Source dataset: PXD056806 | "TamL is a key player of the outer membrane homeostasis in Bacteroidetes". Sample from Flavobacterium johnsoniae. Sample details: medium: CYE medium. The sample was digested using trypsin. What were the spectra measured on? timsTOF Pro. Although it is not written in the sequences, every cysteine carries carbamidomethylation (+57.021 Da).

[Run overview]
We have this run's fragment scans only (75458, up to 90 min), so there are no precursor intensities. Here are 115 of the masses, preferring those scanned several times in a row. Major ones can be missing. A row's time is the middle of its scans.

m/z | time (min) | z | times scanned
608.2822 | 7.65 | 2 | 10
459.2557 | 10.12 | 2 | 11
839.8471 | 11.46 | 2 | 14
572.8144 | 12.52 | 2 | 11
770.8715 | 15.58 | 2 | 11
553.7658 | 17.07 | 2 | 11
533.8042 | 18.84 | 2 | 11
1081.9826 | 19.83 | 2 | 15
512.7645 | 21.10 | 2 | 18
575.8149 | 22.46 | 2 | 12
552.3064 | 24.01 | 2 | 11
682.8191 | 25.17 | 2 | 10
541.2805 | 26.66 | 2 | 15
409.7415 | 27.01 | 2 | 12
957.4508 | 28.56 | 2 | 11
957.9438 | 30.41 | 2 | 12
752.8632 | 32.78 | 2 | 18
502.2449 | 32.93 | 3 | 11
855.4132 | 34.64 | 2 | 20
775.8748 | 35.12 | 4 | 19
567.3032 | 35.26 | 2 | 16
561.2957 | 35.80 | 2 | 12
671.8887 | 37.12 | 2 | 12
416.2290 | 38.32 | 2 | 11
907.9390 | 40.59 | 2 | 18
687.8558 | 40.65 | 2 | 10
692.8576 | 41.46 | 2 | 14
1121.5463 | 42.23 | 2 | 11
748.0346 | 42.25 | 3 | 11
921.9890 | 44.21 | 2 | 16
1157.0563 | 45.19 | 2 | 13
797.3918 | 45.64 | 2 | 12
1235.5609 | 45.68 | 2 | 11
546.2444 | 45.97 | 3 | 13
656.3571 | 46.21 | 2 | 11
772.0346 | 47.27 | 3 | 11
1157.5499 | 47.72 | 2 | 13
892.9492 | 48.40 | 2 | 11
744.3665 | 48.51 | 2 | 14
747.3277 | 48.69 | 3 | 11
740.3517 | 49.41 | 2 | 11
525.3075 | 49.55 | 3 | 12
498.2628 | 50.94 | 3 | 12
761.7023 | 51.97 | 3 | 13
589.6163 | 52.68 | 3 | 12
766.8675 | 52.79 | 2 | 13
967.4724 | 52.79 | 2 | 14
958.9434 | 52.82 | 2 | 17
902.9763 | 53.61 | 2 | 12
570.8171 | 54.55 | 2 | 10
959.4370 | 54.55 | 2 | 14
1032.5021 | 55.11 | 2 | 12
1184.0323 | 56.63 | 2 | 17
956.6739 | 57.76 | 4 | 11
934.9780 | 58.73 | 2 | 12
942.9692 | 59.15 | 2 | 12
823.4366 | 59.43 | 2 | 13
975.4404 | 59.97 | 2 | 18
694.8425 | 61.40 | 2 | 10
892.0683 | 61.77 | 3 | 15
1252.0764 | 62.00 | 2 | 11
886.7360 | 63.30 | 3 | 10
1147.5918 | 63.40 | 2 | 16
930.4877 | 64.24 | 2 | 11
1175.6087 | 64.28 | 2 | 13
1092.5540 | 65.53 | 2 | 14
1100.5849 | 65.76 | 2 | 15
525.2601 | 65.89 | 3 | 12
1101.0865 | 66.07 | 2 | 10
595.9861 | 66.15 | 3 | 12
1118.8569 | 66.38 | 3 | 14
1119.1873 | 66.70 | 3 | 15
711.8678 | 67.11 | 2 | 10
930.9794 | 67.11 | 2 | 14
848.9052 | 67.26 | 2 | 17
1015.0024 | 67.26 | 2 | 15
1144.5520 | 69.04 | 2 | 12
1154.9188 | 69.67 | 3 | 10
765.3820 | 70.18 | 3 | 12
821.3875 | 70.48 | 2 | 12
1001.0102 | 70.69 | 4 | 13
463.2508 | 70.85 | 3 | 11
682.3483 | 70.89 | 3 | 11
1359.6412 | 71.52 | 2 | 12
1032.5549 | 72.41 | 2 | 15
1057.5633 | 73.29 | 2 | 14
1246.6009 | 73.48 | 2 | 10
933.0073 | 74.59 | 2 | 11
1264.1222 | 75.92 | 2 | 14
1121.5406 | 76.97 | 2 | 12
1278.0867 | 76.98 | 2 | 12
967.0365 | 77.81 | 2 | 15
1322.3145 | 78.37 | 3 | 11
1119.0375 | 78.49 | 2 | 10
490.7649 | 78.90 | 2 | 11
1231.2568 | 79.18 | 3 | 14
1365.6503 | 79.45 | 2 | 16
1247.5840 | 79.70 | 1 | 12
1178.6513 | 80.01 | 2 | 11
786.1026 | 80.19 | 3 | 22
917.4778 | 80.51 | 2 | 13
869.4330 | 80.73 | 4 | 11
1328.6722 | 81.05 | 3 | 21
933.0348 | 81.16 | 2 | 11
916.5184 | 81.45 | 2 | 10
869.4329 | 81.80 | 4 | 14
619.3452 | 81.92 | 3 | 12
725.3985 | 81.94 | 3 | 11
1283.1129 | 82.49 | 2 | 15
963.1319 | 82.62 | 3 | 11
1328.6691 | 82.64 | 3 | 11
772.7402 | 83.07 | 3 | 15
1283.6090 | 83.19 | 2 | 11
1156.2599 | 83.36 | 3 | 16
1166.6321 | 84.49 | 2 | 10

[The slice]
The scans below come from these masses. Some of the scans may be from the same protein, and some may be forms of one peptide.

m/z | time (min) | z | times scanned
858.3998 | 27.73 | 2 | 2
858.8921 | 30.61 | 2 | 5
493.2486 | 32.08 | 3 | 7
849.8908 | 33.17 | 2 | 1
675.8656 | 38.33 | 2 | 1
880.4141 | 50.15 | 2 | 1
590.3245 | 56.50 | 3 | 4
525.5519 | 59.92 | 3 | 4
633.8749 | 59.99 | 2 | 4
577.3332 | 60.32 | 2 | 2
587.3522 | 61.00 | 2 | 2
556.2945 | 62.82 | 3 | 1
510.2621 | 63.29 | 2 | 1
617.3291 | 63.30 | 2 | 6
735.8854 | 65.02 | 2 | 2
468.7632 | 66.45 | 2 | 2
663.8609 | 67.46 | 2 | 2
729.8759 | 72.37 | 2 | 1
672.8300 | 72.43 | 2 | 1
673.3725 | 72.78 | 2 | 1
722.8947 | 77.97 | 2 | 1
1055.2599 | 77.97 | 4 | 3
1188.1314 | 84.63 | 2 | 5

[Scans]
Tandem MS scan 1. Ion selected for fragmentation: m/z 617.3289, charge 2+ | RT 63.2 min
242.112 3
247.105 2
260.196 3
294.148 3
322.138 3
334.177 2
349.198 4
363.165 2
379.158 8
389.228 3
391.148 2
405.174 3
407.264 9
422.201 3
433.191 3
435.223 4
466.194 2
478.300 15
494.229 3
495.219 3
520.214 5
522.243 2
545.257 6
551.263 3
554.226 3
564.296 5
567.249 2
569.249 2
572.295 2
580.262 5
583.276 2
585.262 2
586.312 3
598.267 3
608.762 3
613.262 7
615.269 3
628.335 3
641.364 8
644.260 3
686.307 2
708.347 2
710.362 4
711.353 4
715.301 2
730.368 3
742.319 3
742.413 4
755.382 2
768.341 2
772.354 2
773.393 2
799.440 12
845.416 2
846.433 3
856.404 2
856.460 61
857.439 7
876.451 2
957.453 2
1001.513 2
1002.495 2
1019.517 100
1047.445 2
Explained peaks:
1019.517  y9
856.460  y8
478.300  y4
799.440  y7
407.264  y3
379.158  int YGGT
641.364  y5
435.223  b4
742.413  y6
322.138  int GTY
260.196  y2
1002.495  y9-NH3
1001.513  y9-H2O
334.177  int IYG
Leading candidate: TIYGGTYAFLK
Match probability: 99%
From: Cystathionine gamma-synthase (Fjoh_2131, A5FI08)

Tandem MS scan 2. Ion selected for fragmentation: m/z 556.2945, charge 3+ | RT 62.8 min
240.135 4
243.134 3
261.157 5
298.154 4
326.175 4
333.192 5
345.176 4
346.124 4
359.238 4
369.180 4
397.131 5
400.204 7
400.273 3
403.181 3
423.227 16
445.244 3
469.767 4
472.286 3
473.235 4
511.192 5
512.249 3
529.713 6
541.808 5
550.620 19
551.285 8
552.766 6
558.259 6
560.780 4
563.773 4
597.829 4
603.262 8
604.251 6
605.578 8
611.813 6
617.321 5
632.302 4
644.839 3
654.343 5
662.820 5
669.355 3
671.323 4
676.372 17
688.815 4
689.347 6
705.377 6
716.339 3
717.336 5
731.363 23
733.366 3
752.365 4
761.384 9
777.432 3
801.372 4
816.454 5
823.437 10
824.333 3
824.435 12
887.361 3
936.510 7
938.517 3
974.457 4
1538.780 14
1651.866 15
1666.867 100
Explained peaks:
1666.867  prec
731.363  b6
550.620  prec-NH3+++
676.372  y5
1538.780  y12
823.437  y6
761.384  y12-NH3++
603.262  b5
936.510  y7
705.377  y11++
333.192  y2
345.176  b3
240.135  b2-H2O
752.365  b12-NH3++
560.780  b9++
346.124  int ESE
Leading candidate: KESEEKIFETLWK
Match probability: 99%
From: Kdo domain containing protein (SAMN05444388_105263, A0A1M5P7I4)

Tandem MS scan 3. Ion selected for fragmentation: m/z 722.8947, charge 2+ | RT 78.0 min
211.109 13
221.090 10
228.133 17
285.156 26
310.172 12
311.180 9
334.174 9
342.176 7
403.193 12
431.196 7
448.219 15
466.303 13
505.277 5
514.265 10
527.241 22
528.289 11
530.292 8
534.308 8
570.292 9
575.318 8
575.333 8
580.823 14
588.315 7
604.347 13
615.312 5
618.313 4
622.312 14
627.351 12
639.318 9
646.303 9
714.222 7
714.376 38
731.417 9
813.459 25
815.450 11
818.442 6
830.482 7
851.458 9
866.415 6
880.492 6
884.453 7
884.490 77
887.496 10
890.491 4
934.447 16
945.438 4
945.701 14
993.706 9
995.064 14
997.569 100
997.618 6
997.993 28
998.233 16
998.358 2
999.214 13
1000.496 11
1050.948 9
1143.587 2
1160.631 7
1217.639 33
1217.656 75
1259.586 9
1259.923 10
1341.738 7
Explained peaks:
997.569  y9
884.490  y8
1217.656  y11
714.376  y6
285.156  b3
813.459  y7
228.133  b2
448.219  b4
580.823  y10++
211.109  b2-NH3
627.351  y5
310.172  y2
514.265  y4
334.174  int LGY
731.417  b7
431.196  b4-NH3
1160.631  y10
818.442  b8
615.312  b6-NH3
Leading candidate: NLGYLAVSLGFYK
Match probability: 99%
From: Cystathionine gamma-synthase (Fjoh_2131, A5FI08)

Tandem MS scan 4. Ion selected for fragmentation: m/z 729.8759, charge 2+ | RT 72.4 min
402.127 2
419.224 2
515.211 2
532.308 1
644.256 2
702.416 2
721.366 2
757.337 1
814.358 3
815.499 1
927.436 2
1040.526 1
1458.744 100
Explained peaks:
1458.744  prec
814.358  b7
927.436  b8
721.366  prec-NH3++
644.256  b5
402.127  b3-H2O
419.224  y4
515.211  b4-H2O
702.416  y7
532.308  y5
815.499  y8
1040.526  b9
757.337  b6
Leading candidate: QCMIE[Dehydrated]LGILNSAK
Match probability: 35%
Competing matches: other, probability 65%
From: Cystathionine gamma-synthase (Fjoh_2131, A5FI08), if the peptide is right

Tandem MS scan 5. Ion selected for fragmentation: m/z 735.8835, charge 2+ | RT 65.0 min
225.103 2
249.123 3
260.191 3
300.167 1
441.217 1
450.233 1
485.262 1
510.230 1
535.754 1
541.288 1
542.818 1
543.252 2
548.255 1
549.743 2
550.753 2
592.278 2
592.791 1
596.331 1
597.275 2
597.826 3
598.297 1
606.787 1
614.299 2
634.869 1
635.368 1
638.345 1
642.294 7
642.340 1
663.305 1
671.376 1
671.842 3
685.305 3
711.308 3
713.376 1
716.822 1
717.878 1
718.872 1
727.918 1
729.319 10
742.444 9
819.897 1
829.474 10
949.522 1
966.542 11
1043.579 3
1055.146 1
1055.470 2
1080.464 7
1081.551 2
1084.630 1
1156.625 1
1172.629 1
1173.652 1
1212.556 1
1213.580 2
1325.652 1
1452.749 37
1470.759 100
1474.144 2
Explained peaks:
1470.759  prec
966.542  y9
829.474  y8
729.319  b6
742.444  y7
642.294  b5
1080.464  b10-H2O
249.123  a2
711.308  b6-H2O
597.826  y11++
597.275  b11-H2O++
549.743  b10++
1081.551  y10
541.288  y10++
949.522  y9-NH3
Leading candidate: EFLDHSPGNTLIK
Match probability: 99%
From: Kdo domain containing protein (SAMN05444388_105263, A0A1M5P7I4)

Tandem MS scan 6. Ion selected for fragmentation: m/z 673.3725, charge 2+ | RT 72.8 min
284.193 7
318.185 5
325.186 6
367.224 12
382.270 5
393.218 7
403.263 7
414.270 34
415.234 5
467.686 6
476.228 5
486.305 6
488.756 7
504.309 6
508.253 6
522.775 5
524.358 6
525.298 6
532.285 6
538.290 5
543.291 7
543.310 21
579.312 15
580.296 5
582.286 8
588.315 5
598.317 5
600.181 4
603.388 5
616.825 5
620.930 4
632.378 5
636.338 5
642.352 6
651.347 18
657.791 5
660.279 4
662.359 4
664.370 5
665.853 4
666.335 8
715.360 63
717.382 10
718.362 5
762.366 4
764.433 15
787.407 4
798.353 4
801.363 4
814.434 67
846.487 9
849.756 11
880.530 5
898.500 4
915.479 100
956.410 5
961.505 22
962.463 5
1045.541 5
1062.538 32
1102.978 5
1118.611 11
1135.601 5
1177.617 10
Explained peaks:
915.479  y9
814.434  y8
715.360  y7
414.270  y4
1062.538  y10
543.310  y5
579.312  y11-H2O++
284.193  b3
525.298  y5-H2O
588.315  y11++
522.775  y10-H2O++
664.370  prec-H2O++
636.338  y12-NH3++
Leading candidate: GLLFTVGDEPGLK
Match probability: 99%
From: Uncharacterized protein (Fjoh_0752, A5FLY0)

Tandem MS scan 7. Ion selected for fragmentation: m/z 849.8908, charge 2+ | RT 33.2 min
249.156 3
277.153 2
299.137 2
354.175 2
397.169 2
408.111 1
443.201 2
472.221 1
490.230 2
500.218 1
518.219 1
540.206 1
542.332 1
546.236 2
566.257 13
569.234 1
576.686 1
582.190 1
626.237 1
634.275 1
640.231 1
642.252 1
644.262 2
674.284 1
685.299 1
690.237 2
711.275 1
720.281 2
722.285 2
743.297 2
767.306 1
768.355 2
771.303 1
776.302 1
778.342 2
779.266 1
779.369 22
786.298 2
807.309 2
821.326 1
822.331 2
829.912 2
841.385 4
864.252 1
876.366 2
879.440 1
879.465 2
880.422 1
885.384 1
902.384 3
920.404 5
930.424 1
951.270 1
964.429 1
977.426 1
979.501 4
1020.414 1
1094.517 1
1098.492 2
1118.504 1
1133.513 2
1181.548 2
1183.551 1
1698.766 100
Explained peaks:
1698.766  prec
779.369  y8
566.257  y5
920.404  b9
841.385  prec-NH3++
979.501  y10
902.384  b9-H2O
249.156  a2
490.230  a5
720.281  b7
277.153  b2
1181.548  y12
1133.513  b12
768.355  y16++
977.426  b10
821.326  b8
518.219  b5
1094.517  y11
500.218  b5-H2O
Leading candidate: YIN[Ammonia-loss]GSSDTVGGVTCASK
Match probability: 70%
Competing matches: other, probability 30%
From: Cystathionine gamma-synthase (Fjoh_2131, A5FI08), if the peptide is right

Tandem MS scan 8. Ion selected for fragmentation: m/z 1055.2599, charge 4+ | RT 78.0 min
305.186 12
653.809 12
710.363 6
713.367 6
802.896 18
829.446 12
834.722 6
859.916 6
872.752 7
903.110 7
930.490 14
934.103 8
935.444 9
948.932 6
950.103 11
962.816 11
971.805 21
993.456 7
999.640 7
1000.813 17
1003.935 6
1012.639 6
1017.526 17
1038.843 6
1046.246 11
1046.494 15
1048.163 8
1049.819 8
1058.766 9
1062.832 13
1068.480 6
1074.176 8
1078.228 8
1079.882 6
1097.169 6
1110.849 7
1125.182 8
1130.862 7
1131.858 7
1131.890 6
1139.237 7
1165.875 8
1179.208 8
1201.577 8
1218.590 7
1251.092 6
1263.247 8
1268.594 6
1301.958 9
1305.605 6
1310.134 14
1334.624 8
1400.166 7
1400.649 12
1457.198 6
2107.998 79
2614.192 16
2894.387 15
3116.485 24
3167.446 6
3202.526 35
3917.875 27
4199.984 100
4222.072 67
Explained peaks:
1017.526  y9
2894.387  b26-H2O
930.490  y8
305.186  y3
829.446  y7
653.809  y12++
1201.577  b21++
1400.166  b25++
1251.092  b22++
1038.843  b28+++
710.363  y13++
1457.198  y27-NH3++
Leading candidate: MKDFNPADKIQDLQYFGEFGGVNPSISDSSTYTFLSAK
Match probability: 60%
Competing matches: other, probability 40%
From: Cystathionine gamma-synthase (Fjoh_2131, A5FI08), if the peptide is right

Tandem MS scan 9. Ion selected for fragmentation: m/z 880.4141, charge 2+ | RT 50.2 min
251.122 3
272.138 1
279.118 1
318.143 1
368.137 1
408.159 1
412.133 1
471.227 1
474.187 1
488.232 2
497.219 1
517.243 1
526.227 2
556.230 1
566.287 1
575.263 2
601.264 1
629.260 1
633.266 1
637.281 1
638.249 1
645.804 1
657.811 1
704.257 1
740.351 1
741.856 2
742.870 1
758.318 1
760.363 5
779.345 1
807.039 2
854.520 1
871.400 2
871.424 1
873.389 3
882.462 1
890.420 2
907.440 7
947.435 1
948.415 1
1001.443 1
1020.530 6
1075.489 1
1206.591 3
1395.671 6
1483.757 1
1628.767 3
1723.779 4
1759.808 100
Explained peaks:
1759.808  prec
907.440  y8
1020.530  y9
760.363  y7
1206.591  y11
1628.767  y15
251.122  a2
871.400  prec-H2O++
890.420  y8-NH3
645.804  y12-NH3++
279.118  b2
566.287  y10-H2O++
Leading candidate: MFSSTGELFGNGDRNK
Match probability: 90%
From: Kdo domain containing protein (SAMN05444388_105263, A0A1M5P7I4)

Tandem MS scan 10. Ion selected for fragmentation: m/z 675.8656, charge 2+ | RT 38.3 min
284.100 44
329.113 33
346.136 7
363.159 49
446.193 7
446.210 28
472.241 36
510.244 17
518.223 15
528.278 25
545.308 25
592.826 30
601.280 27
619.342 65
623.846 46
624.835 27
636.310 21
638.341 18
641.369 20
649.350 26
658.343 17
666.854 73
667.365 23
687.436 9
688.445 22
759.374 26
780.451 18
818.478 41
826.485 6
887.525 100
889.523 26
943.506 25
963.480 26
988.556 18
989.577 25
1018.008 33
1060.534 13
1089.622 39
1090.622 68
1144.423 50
Explained peaks:
887.525  y8
666.854  prec-H2O++
363.159  b3
1089.622  y10
446.210  b4-H2O
545.308  y10++
667.365  prec-NH3++
988.556  y9
518.223  b5-NH3
687.436  y6
346.136  b3-NH3
Leading candidate: NFTTAEGIELKK
Match probability: 90%
From: methylmalonyl-CoA mutase (Fjoh_0014, A5FP21)

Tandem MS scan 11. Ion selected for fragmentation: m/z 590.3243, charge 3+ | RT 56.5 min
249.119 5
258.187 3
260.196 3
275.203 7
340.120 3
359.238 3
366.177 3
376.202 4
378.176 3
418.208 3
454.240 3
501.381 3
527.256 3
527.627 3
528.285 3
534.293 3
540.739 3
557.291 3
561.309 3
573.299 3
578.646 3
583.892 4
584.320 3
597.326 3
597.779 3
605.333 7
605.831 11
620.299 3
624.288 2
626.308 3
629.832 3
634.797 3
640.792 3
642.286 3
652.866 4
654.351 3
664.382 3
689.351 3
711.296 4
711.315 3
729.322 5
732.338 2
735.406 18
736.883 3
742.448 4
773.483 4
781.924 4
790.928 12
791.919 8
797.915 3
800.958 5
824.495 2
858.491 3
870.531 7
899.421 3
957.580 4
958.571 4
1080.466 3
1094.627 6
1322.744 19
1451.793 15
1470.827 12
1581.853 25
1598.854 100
Explained peaks:
1598.854  y14
1581.853  y14-NH3
1322.744  y12
735.406  y13++
1451.793  y13-H2O
790.928  y14-H2O++
605.831  y11++ isotope
870.531  y8
605.333  y11++
275.203  y2
1094.627  y10
652.866  y12-H2O++
773.483  y7
957.580  y9
501.381  y4
366.177  int LDH
584.320  prec-H2O+++
634.797  b12++
899.421  b8
527.256  b10++
Leading candidate: GIEFLDHSPGNTLIKK
Match probability: 99%
From: Kdo domain containing protein (SAMN05444388_105263, A0A1M5P7I4)

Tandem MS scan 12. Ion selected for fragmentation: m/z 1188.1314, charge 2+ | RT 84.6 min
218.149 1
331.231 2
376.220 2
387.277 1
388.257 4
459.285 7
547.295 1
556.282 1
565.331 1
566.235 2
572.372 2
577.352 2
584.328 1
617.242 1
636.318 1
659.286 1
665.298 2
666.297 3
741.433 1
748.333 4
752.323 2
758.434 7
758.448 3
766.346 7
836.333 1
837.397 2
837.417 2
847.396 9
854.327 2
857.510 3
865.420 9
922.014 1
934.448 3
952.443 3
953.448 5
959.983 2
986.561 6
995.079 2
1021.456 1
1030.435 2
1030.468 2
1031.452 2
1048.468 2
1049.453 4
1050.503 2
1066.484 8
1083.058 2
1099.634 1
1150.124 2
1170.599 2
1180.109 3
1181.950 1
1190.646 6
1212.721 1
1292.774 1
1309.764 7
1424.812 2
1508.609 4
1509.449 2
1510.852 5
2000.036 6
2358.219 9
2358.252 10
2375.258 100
Explained peaks:
2375.258  prec
865.420  b7
847.396  b7-H2O
1066.484  b9
1309.764  y13
766.346  b6
758.434  y8
459.285  y5
2000.036  y19
986.561  y10
1510.852  y15
748.333  b6-H2O
1049.453  b9-NH3
388.257  y4
934.448  b8-H2O
952.443  b8
857.510  y9
331.231  y3
1048.468  b9-H2O
572.372  y6
665.298  b5
837.417  a7
376.220  b3
1099.634  y11
1212.721  y12
218.149  y2
Leading candidate: VLYCETVSNPLLEVADIAGLAK
Match probability: 99%
From: Cystathionine gamma-synthase (Fjoh_2131, A5FI08)

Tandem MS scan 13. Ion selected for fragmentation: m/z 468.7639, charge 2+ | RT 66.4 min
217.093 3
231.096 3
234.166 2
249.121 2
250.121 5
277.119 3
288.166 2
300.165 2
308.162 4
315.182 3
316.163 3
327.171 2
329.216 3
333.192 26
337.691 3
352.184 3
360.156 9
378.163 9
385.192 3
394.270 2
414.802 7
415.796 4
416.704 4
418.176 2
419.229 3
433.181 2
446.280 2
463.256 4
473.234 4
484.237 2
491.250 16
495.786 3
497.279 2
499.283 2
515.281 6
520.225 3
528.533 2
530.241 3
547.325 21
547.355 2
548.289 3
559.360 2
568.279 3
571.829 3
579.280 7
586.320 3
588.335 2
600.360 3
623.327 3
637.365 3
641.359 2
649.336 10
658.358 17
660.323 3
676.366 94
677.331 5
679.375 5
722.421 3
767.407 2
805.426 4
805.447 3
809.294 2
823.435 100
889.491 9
Against scan 2, the neutral mass is about 730.35 Da lighter. The peaks in common include scan 2's y2, y5 and y6.
Explained peaks:
823.435  y6
676.366  y5
333.192  y2
547.325  y4
658.358  y5-H2O
491.250  b4
378.163  int FET
360.156  int FET-H2O
805.426  y6-H2O
473.234  b4-H2O
463.256  a4
316.163  y2-NH3
277.119  int FE
231.096  int ET
586.320  b5-H2O
315.182  y2-H2O
446.280  y3
Leading candidate: IFETLWK
Match probability: 99%
From: Kdo domain containing protein (SAMN05444388_105263, A0A1M5P7I4)

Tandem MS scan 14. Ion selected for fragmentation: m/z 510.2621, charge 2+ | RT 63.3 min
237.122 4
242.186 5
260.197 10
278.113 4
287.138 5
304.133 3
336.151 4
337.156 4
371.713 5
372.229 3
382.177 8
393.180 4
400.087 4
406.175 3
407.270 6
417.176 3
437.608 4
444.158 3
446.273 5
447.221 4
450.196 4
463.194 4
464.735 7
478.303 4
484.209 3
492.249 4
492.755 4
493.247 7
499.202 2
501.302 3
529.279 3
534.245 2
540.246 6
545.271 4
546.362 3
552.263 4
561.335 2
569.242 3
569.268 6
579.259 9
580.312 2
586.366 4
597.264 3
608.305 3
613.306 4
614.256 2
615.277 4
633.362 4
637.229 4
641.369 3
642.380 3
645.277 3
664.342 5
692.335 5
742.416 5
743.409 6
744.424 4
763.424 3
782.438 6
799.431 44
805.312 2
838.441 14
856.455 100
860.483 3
Against scan 1, this peptide measures about 214.13 Da lighter. Shared peaks include that scan's y2, y3, y4, y5, y6, y7 and y8.
Explained peaks:
856.455  y8
799.431  y7
838.441  y8-H2O
260.197  y2
382.177  int YAF
407.270  y3
242.186  y2-H2O
371.713  y6++
742.416  y6
393.180  int GTYA
278.113  b3
478.303  y4
641.369  y5
Leading candidate: YGGTYAFLK
Match probability: 99%
From: Cystathionine gamma-synthase (Fjoh_2131, A5FI08)

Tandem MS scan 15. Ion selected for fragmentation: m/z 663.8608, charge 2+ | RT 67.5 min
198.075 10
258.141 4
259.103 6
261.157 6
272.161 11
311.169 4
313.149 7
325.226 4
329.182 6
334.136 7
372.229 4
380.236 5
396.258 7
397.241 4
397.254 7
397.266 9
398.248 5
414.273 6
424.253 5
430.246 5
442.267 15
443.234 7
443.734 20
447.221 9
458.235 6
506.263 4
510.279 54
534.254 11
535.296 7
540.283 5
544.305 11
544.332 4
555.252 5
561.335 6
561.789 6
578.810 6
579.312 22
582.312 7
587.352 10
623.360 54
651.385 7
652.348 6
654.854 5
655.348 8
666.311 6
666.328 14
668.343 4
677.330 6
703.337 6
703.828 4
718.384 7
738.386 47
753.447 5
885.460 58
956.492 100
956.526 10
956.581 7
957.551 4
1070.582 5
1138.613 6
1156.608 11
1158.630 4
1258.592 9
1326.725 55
Explained peaks:
956.492  y8
885.460  y7
1326.725  prec
510.279  y4
623.360  y5
738.386  y6
442.267  b5
1156.608  y10
272.161  int SIA
655.348  prec-NH3++
443.234  y7++
535.296  y9++
578.810  y10++
414.273  a5
1138.613  y10-H2O
424.253  b5-H2O
654.854  prec-H2O++
258.141  b3
Leading candidate: GLSIAFDLPTHR
Match probability: 99%
From: methylmalonyl-CoA mutase (Fjoh_0014, A5FP21)

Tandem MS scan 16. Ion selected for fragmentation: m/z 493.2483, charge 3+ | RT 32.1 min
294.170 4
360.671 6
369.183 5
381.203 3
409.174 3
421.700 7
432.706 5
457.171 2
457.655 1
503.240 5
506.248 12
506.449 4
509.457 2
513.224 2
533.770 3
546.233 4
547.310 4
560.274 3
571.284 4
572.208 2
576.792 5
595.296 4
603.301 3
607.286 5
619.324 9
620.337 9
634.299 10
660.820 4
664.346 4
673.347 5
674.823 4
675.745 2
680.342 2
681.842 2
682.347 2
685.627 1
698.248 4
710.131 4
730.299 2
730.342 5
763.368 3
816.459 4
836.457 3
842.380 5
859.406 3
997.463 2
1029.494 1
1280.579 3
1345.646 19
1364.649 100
Explained peaks: none
Leading candidate: unidentified

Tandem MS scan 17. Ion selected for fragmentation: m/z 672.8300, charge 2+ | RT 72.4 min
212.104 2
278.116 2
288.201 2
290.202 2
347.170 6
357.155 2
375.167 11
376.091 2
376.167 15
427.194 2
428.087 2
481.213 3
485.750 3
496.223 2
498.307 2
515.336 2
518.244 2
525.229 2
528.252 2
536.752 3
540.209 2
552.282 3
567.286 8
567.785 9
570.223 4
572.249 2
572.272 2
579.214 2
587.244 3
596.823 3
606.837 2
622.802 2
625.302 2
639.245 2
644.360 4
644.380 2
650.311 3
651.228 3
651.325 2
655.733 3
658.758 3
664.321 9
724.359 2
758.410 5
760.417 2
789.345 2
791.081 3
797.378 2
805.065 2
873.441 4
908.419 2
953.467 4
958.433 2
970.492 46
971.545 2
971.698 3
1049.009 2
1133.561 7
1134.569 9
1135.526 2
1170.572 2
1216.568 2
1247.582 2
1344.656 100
Explained peaks:
1344.656  prec
970.492  y8
375.167  b3
664.321  prec-NH3++
567.785  y9++ isotope
1134.569  y9 isotope
567.286  y9++
1133.561  y9
347.170  a3
758.410  y6
953.467  y8-NH3
873.441  y7
570.223  b5-NH3
587.244  b5
485.750  y8++
498.307  y4-NH3
357.155  b3-H2O
212.104  b2
288.201  y2
644.380  y5
1247.582  y10
515.336  y4
Leading candidate: PNYPDNENILR
Match probability: 99%
From: Kdo domain containing protein (SAMN05444388_105263, A0A1M5P7I4)

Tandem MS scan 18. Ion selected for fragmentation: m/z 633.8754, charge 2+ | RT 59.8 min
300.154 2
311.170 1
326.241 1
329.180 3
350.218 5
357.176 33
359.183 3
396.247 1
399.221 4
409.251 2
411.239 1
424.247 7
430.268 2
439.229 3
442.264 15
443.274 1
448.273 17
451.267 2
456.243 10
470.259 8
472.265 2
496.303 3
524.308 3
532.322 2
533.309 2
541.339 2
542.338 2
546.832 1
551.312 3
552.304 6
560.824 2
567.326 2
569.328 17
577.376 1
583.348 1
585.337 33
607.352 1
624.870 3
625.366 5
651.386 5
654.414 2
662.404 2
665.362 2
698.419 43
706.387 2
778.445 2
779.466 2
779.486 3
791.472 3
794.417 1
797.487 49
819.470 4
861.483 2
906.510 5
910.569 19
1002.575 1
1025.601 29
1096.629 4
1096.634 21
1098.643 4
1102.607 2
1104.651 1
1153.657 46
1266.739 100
Explained peaks:
1266.739  prec
797.487  y7
1153.657  y11
698.419  y6
585.337  y5
357.176  b4
1025.601  y9
1096.634  y10
910.569  y8
569.328  b6
448.273  y4
442.264  a5
470.259  b5
906.510  b9
350.218  int VIH
625.366  prec-NH3++
819.470  b8
399.221  int ADIV
624.870  prec-H2O++
551.312  b6-H2O
329.180  a4
439.229  int HSLT
791.472  a8
451.267  int IHSL
560.824  b11++
300.154  int ADI
567.326  y5-H2O
430.268  y4-H2O
326.241  int IVI
Leading candidate: LGADIVIHSLTK
Match probability: 99%
From: Cystathionine gamma-synthase (Fjoh_2131, A5FI08)

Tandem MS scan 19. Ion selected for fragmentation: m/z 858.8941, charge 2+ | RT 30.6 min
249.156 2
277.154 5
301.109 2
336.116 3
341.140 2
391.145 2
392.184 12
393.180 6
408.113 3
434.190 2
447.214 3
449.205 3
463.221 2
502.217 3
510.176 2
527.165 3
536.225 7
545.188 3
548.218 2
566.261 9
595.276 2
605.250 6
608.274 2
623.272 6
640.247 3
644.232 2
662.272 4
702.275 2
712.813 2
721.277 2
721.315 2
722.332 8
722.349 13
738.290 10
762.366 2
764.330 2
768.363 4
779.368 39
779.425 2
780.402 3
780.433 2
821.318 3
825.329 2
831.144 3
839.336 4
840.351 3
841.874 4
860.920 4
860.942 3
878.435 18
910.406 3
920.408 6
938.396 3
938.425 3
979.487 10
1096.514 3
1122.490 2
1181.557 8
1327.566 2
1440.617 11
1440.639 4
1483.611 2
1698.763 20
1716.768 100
Explained peaks:
1716.768  prec
779.368  y8
878.435  y9
722.349  y7
392.184  b3
1440.617  y15
979.487  y10
738.290  b7
566.261  y5
1181.557  y12
536.225  b5
605.250  b6-H2O
623.272  b6
920.408  b9-H2O
277.154  b2
768.363  y16-H2O++
839.336  b8
821.318  b8-H2O
449.205  b4
938.396  b9
391.145  int SSDT
249.156  a2
1483.611  b15
721.277  b7-NH3
Leading candidate: YIN[Deamidated]GSSDTVGGVTCASK
Match probability: 99%
From: Cystathionine gamma-synthase (Fjoh_2131, A5FI08)

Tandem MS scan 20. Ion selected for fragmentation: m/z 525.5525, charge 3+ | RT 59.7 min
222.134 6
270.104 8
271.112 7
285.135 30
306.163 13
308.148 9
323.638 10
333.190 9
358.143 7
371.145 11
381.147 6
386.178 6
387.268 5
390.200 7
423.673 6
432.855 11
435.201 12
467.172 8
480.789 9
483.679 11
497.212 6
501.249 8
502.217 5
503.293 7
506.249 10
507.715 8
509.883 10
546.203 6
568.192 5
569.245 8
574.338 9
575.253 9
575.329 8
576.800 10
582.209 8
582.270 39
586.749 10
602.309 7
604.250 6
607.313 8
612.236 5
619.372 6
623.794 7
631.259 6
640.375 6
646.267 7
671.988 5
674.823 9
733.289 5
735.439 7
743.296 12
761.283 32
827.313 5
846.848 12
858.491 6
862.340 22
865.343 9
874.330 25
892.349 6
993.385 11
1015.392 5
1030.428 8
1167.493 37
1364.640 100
Explained peaks:
582.270  y4
1167.493  y9
761.283  b6
874.330  b7-H2O
306.163  y2
743.296  b6-H2O
435.201  y3
993.385  b8
575.253  y9-H2O++
1030.428  y8
892.349  b7
381.147  b6++
Leading candidate: MEFHESMTFEMR
Match probability: 99%
From: Kdo domain containing protein (SAMN05444388_105263, A0A1M5P7I4)

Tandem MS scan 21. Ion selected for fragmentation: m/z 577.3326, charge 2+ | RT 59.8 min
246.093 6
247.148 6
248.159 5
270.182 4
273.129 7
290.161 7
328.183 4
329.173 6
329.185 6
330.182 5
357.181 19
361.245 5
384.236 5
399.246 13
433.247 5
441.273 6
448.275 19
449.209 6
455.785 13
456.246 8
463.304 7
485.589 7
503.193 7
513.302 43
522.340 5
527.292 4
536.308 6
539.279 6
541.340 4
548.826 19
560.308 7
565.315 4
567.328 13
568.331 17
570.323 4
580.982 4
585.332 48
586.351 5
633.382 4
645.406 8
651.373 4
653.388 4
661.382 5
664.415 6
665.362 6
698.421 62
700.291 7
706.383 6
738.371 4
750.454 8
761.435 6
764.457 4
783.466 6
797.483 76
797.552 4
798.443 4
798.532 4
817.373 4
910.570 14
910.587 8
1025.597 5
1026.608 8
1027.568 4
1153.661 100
Against scan 18, this peptide measures about 113.09 Da lighter. The peaks in common include scan 18's y4, y5, y6, y7, y8 and y9. Moved by the same mass: scan 18's b5 to 357.181 (b4 here), b6 to 456.246 (b5 here), b8 to 706.383 (b7 here).
Explained peaks:
1153.661  prec
797.483  y7
698.421  y6
585.332  y5
513.302  y9++
357.181  b4
448.275  y4
548.826  y10++
568.331  prec-H2O++
910.570  y8
455.785  y8++
399.246  y7++
567.328  y5-H2O
456.246  b5
463.304  int IVIH
441.273  int DIVI
706.383  b7
1025.597  y9
248.159  y2
361.245  y3
Leading candidate: GADIVIHSLTK
Match probability: 99%
From: Cystathionine gamma-synthase (Fjoh_2131, A5FI08)

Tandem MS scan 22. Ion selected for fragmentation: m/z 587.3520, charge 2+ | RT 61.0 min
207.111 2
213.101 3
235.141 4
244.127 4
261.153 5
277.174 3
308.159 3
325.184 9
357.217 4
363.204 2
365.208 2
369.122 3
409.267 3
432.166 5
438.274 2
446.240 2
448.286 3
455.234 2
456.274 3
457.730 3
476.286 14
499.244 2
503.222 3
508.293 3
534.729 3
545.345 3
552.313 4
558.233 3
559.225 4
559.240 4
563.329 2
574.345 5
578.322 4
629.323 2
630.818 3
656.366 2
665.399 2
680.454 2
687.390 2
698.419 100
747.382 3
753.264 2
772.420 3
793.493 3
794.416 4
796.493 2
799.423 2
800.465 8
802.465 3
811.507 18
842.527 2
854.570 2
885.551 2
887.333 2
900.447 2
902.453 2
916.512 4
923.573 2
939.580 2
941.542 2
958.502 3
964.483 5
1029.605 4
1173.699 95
Explained peaks:
698.419  y6
1173.699  prec
811.507  y7
476.286  b4
800.465  b7
261.153  y2
244.127  y2-NH3
357.217  y3-NH3
552.313  int PNLIN
207.111  a2
939.580  y8
687.390  b6
363.204  b3
Leading candidate: SFKIPNLINK
Match probability: 99%
From: Kdo domain containing protein (SAMN05444388_105263, A0A1M5P7I4)

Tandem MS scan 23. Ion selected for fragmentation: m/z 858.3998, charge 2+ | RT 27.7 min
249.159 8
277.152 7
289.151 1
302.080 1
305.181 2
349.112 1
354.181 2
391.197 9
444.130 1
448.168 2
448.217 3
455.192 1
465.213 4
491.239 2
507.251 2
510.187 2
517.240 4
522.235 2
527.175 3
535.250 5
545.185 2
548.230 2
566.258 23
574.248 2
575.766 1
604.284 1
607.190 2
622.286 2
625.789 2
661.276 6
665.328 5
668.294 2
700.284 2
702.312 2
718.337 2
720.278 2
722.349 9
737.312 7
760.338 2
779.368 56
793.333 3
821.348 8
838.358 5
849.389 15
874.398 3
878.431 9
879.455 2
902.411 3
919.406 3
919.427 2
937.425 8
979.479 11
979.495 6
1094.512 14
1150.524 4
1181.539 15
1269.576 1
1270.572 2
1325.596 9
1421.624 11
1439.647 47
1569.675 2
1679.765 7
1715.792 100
Against scan 19, this peptide measures about 0.99 Da lighter. The peaks in common include that scan's b2, y5, y7, y8, y9, y10 and y12. Moved by the same mass: that scan's b3 to 391.197, b4 to 448.217, b5 to 535.250, b6 to 622.286, b7 to 737.312.
Explained peaks:
1715.792  prec
779.368  y8
1439.647  y15
566.258  y5
849.389  prec-H2O++
1181.539  y12
1094.512  y11
1421.624  y15-H2O
722.349  y7
1325.596  y14
878.431  y9
391.197  b3
249.159  a2
937.425  b9
277.152  b2
737.312  b7
979.495  y10
838.358  b8
665.328  y6
535.250  b5
1150.524  b12
465.213  y4
517.240  b5-H2O
919.406  b9-H2O
448.217  b4
720.278  b7-NH3
622.286  b6
1569.675  b16
305.181  y3
625.789  y13-H2O++
507.251  a5
Leading candidate: YINGSSDTVGGVTCASK
Match probability: 99%
From: Cystathionine gamma-synthase (Fjoh_2131, A5FI08)

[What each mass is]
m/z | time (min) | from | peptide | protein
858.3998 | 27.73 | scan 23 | YINGSSDTVGGVTCASK | Cystathionine gamma-synthase (A5FI08)
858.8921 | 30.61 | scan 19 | YIN[Deamidated]GSSDTVGGVTCASK | Cystathionine gamma-synthase (A5FI08)
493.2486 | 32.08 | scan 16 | not assigned | -
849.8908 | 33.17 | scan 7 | YIN[Ammonia-loss]GSSDTVGGVTCASK (uncertain) | Cystathionine gamma-synthase (A5FI08), if the peptide is right
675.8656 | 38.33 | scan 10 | NFTTAEGIELKK | methylmalonyl-CoA mutase (A5FP21)
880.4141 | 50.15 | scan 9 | MFSSTGELFGNGDRNK | Kdo domain containing protein (A0A1M5P7I4)
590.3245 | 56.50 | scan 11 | GIEFLDHSPGNTLIKK | Kdo domain containing protein (A0A1M5P7I4)
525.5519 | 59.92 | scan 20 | MEFHESMTFEMR | Kdo domain containing protein (A0A1M5P7I4)
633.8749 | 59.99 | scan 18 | LGADIVIHSLTK | Cystathionine gamma-synthase (A5FI08)
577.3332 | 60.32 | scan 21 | GADIVIHSLTK | Cystathionine gamma-synthase (A5FI08)
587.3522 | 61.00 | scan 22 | SFKIPNLINK | Kdo domain containing protein (A0A1M5P7I4)
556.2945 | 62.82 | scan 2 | KESEEKIFETLWK | Kdo domain containing protein (A0A1M5P7I4)
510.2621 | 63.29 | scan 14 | YGGTYAFLK | Cystathionine gamma-synthase (A5FI08)
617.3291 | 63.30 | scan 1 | TIYGGTYAFLK | Cystathionine gamma-synthase (A5FI08)
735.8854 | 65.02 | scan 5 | EFLDHSPGNTLIK | Kdo domain containing protein (A0A1M5P7I4)
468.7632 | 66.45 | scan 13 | IFETLWK | Kdo domain containing protein (A0A1M5P7I4)
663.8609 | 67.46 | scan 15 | GLSIAFDLPTHR | methylmalonyl-CoA mutase (A5FP21)
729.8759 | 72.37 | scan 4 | QCMIE[Dehydrated]LGILNSAK (only a guess) | Cystathionine gamma-synthase (A5FI08), if the peptide is right
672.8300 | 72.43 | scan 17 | PNYPDNENILR | Kdo domain containing protein (A0A1M5P7I4)
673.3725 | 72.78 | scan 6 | GLLFTVGDEPGLK | Uncharacterized protein (A5FLY0)
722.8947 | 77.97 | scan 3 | NLGYLAVSLGFYK | Cystathionine gamma-synthase (A5FI08)
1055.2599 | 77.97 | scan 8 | MKDFNPADKIQDLQYFGEFGGVNPSISDSSTYTFLSAK (uncertain) | Cystathionine gamma-synthase (A5FI08), if the peptide is right
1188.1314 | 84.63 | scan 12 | VLYCETVSNPLLEVADIAGLAK | Cystathionine gamma-synthase (A5FI08)

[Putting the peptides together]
- Scans 1, 3, 12, 14, 18, 19, 21 and 23: 7 peptides of Cystathionine gamma-synthase (Fjoh_2131, A5FI08). These scans cover residues 107-117, 148-169, 194-222 and 332-344 of its 414 residues. Scans 4, 7 and 8 may belong here too.
- Scans 2, 5, 9, 11, 13, 17, 20 and 22: 8 peptides of Kdo domain containing protein (SAMN05444388_105263, A0A1M5P7I4). These scans cover residues 22-37, 52-61, 127-137, 150-165, 181-192 and 219-231 of its 255 residues.
- Scans 10 and 15: 2 peptides of methylmalonyl-CoA mutase (Fjoh_0014, A5FP21). These scans cover residues 29-40 and 104-115 of its 711 residues.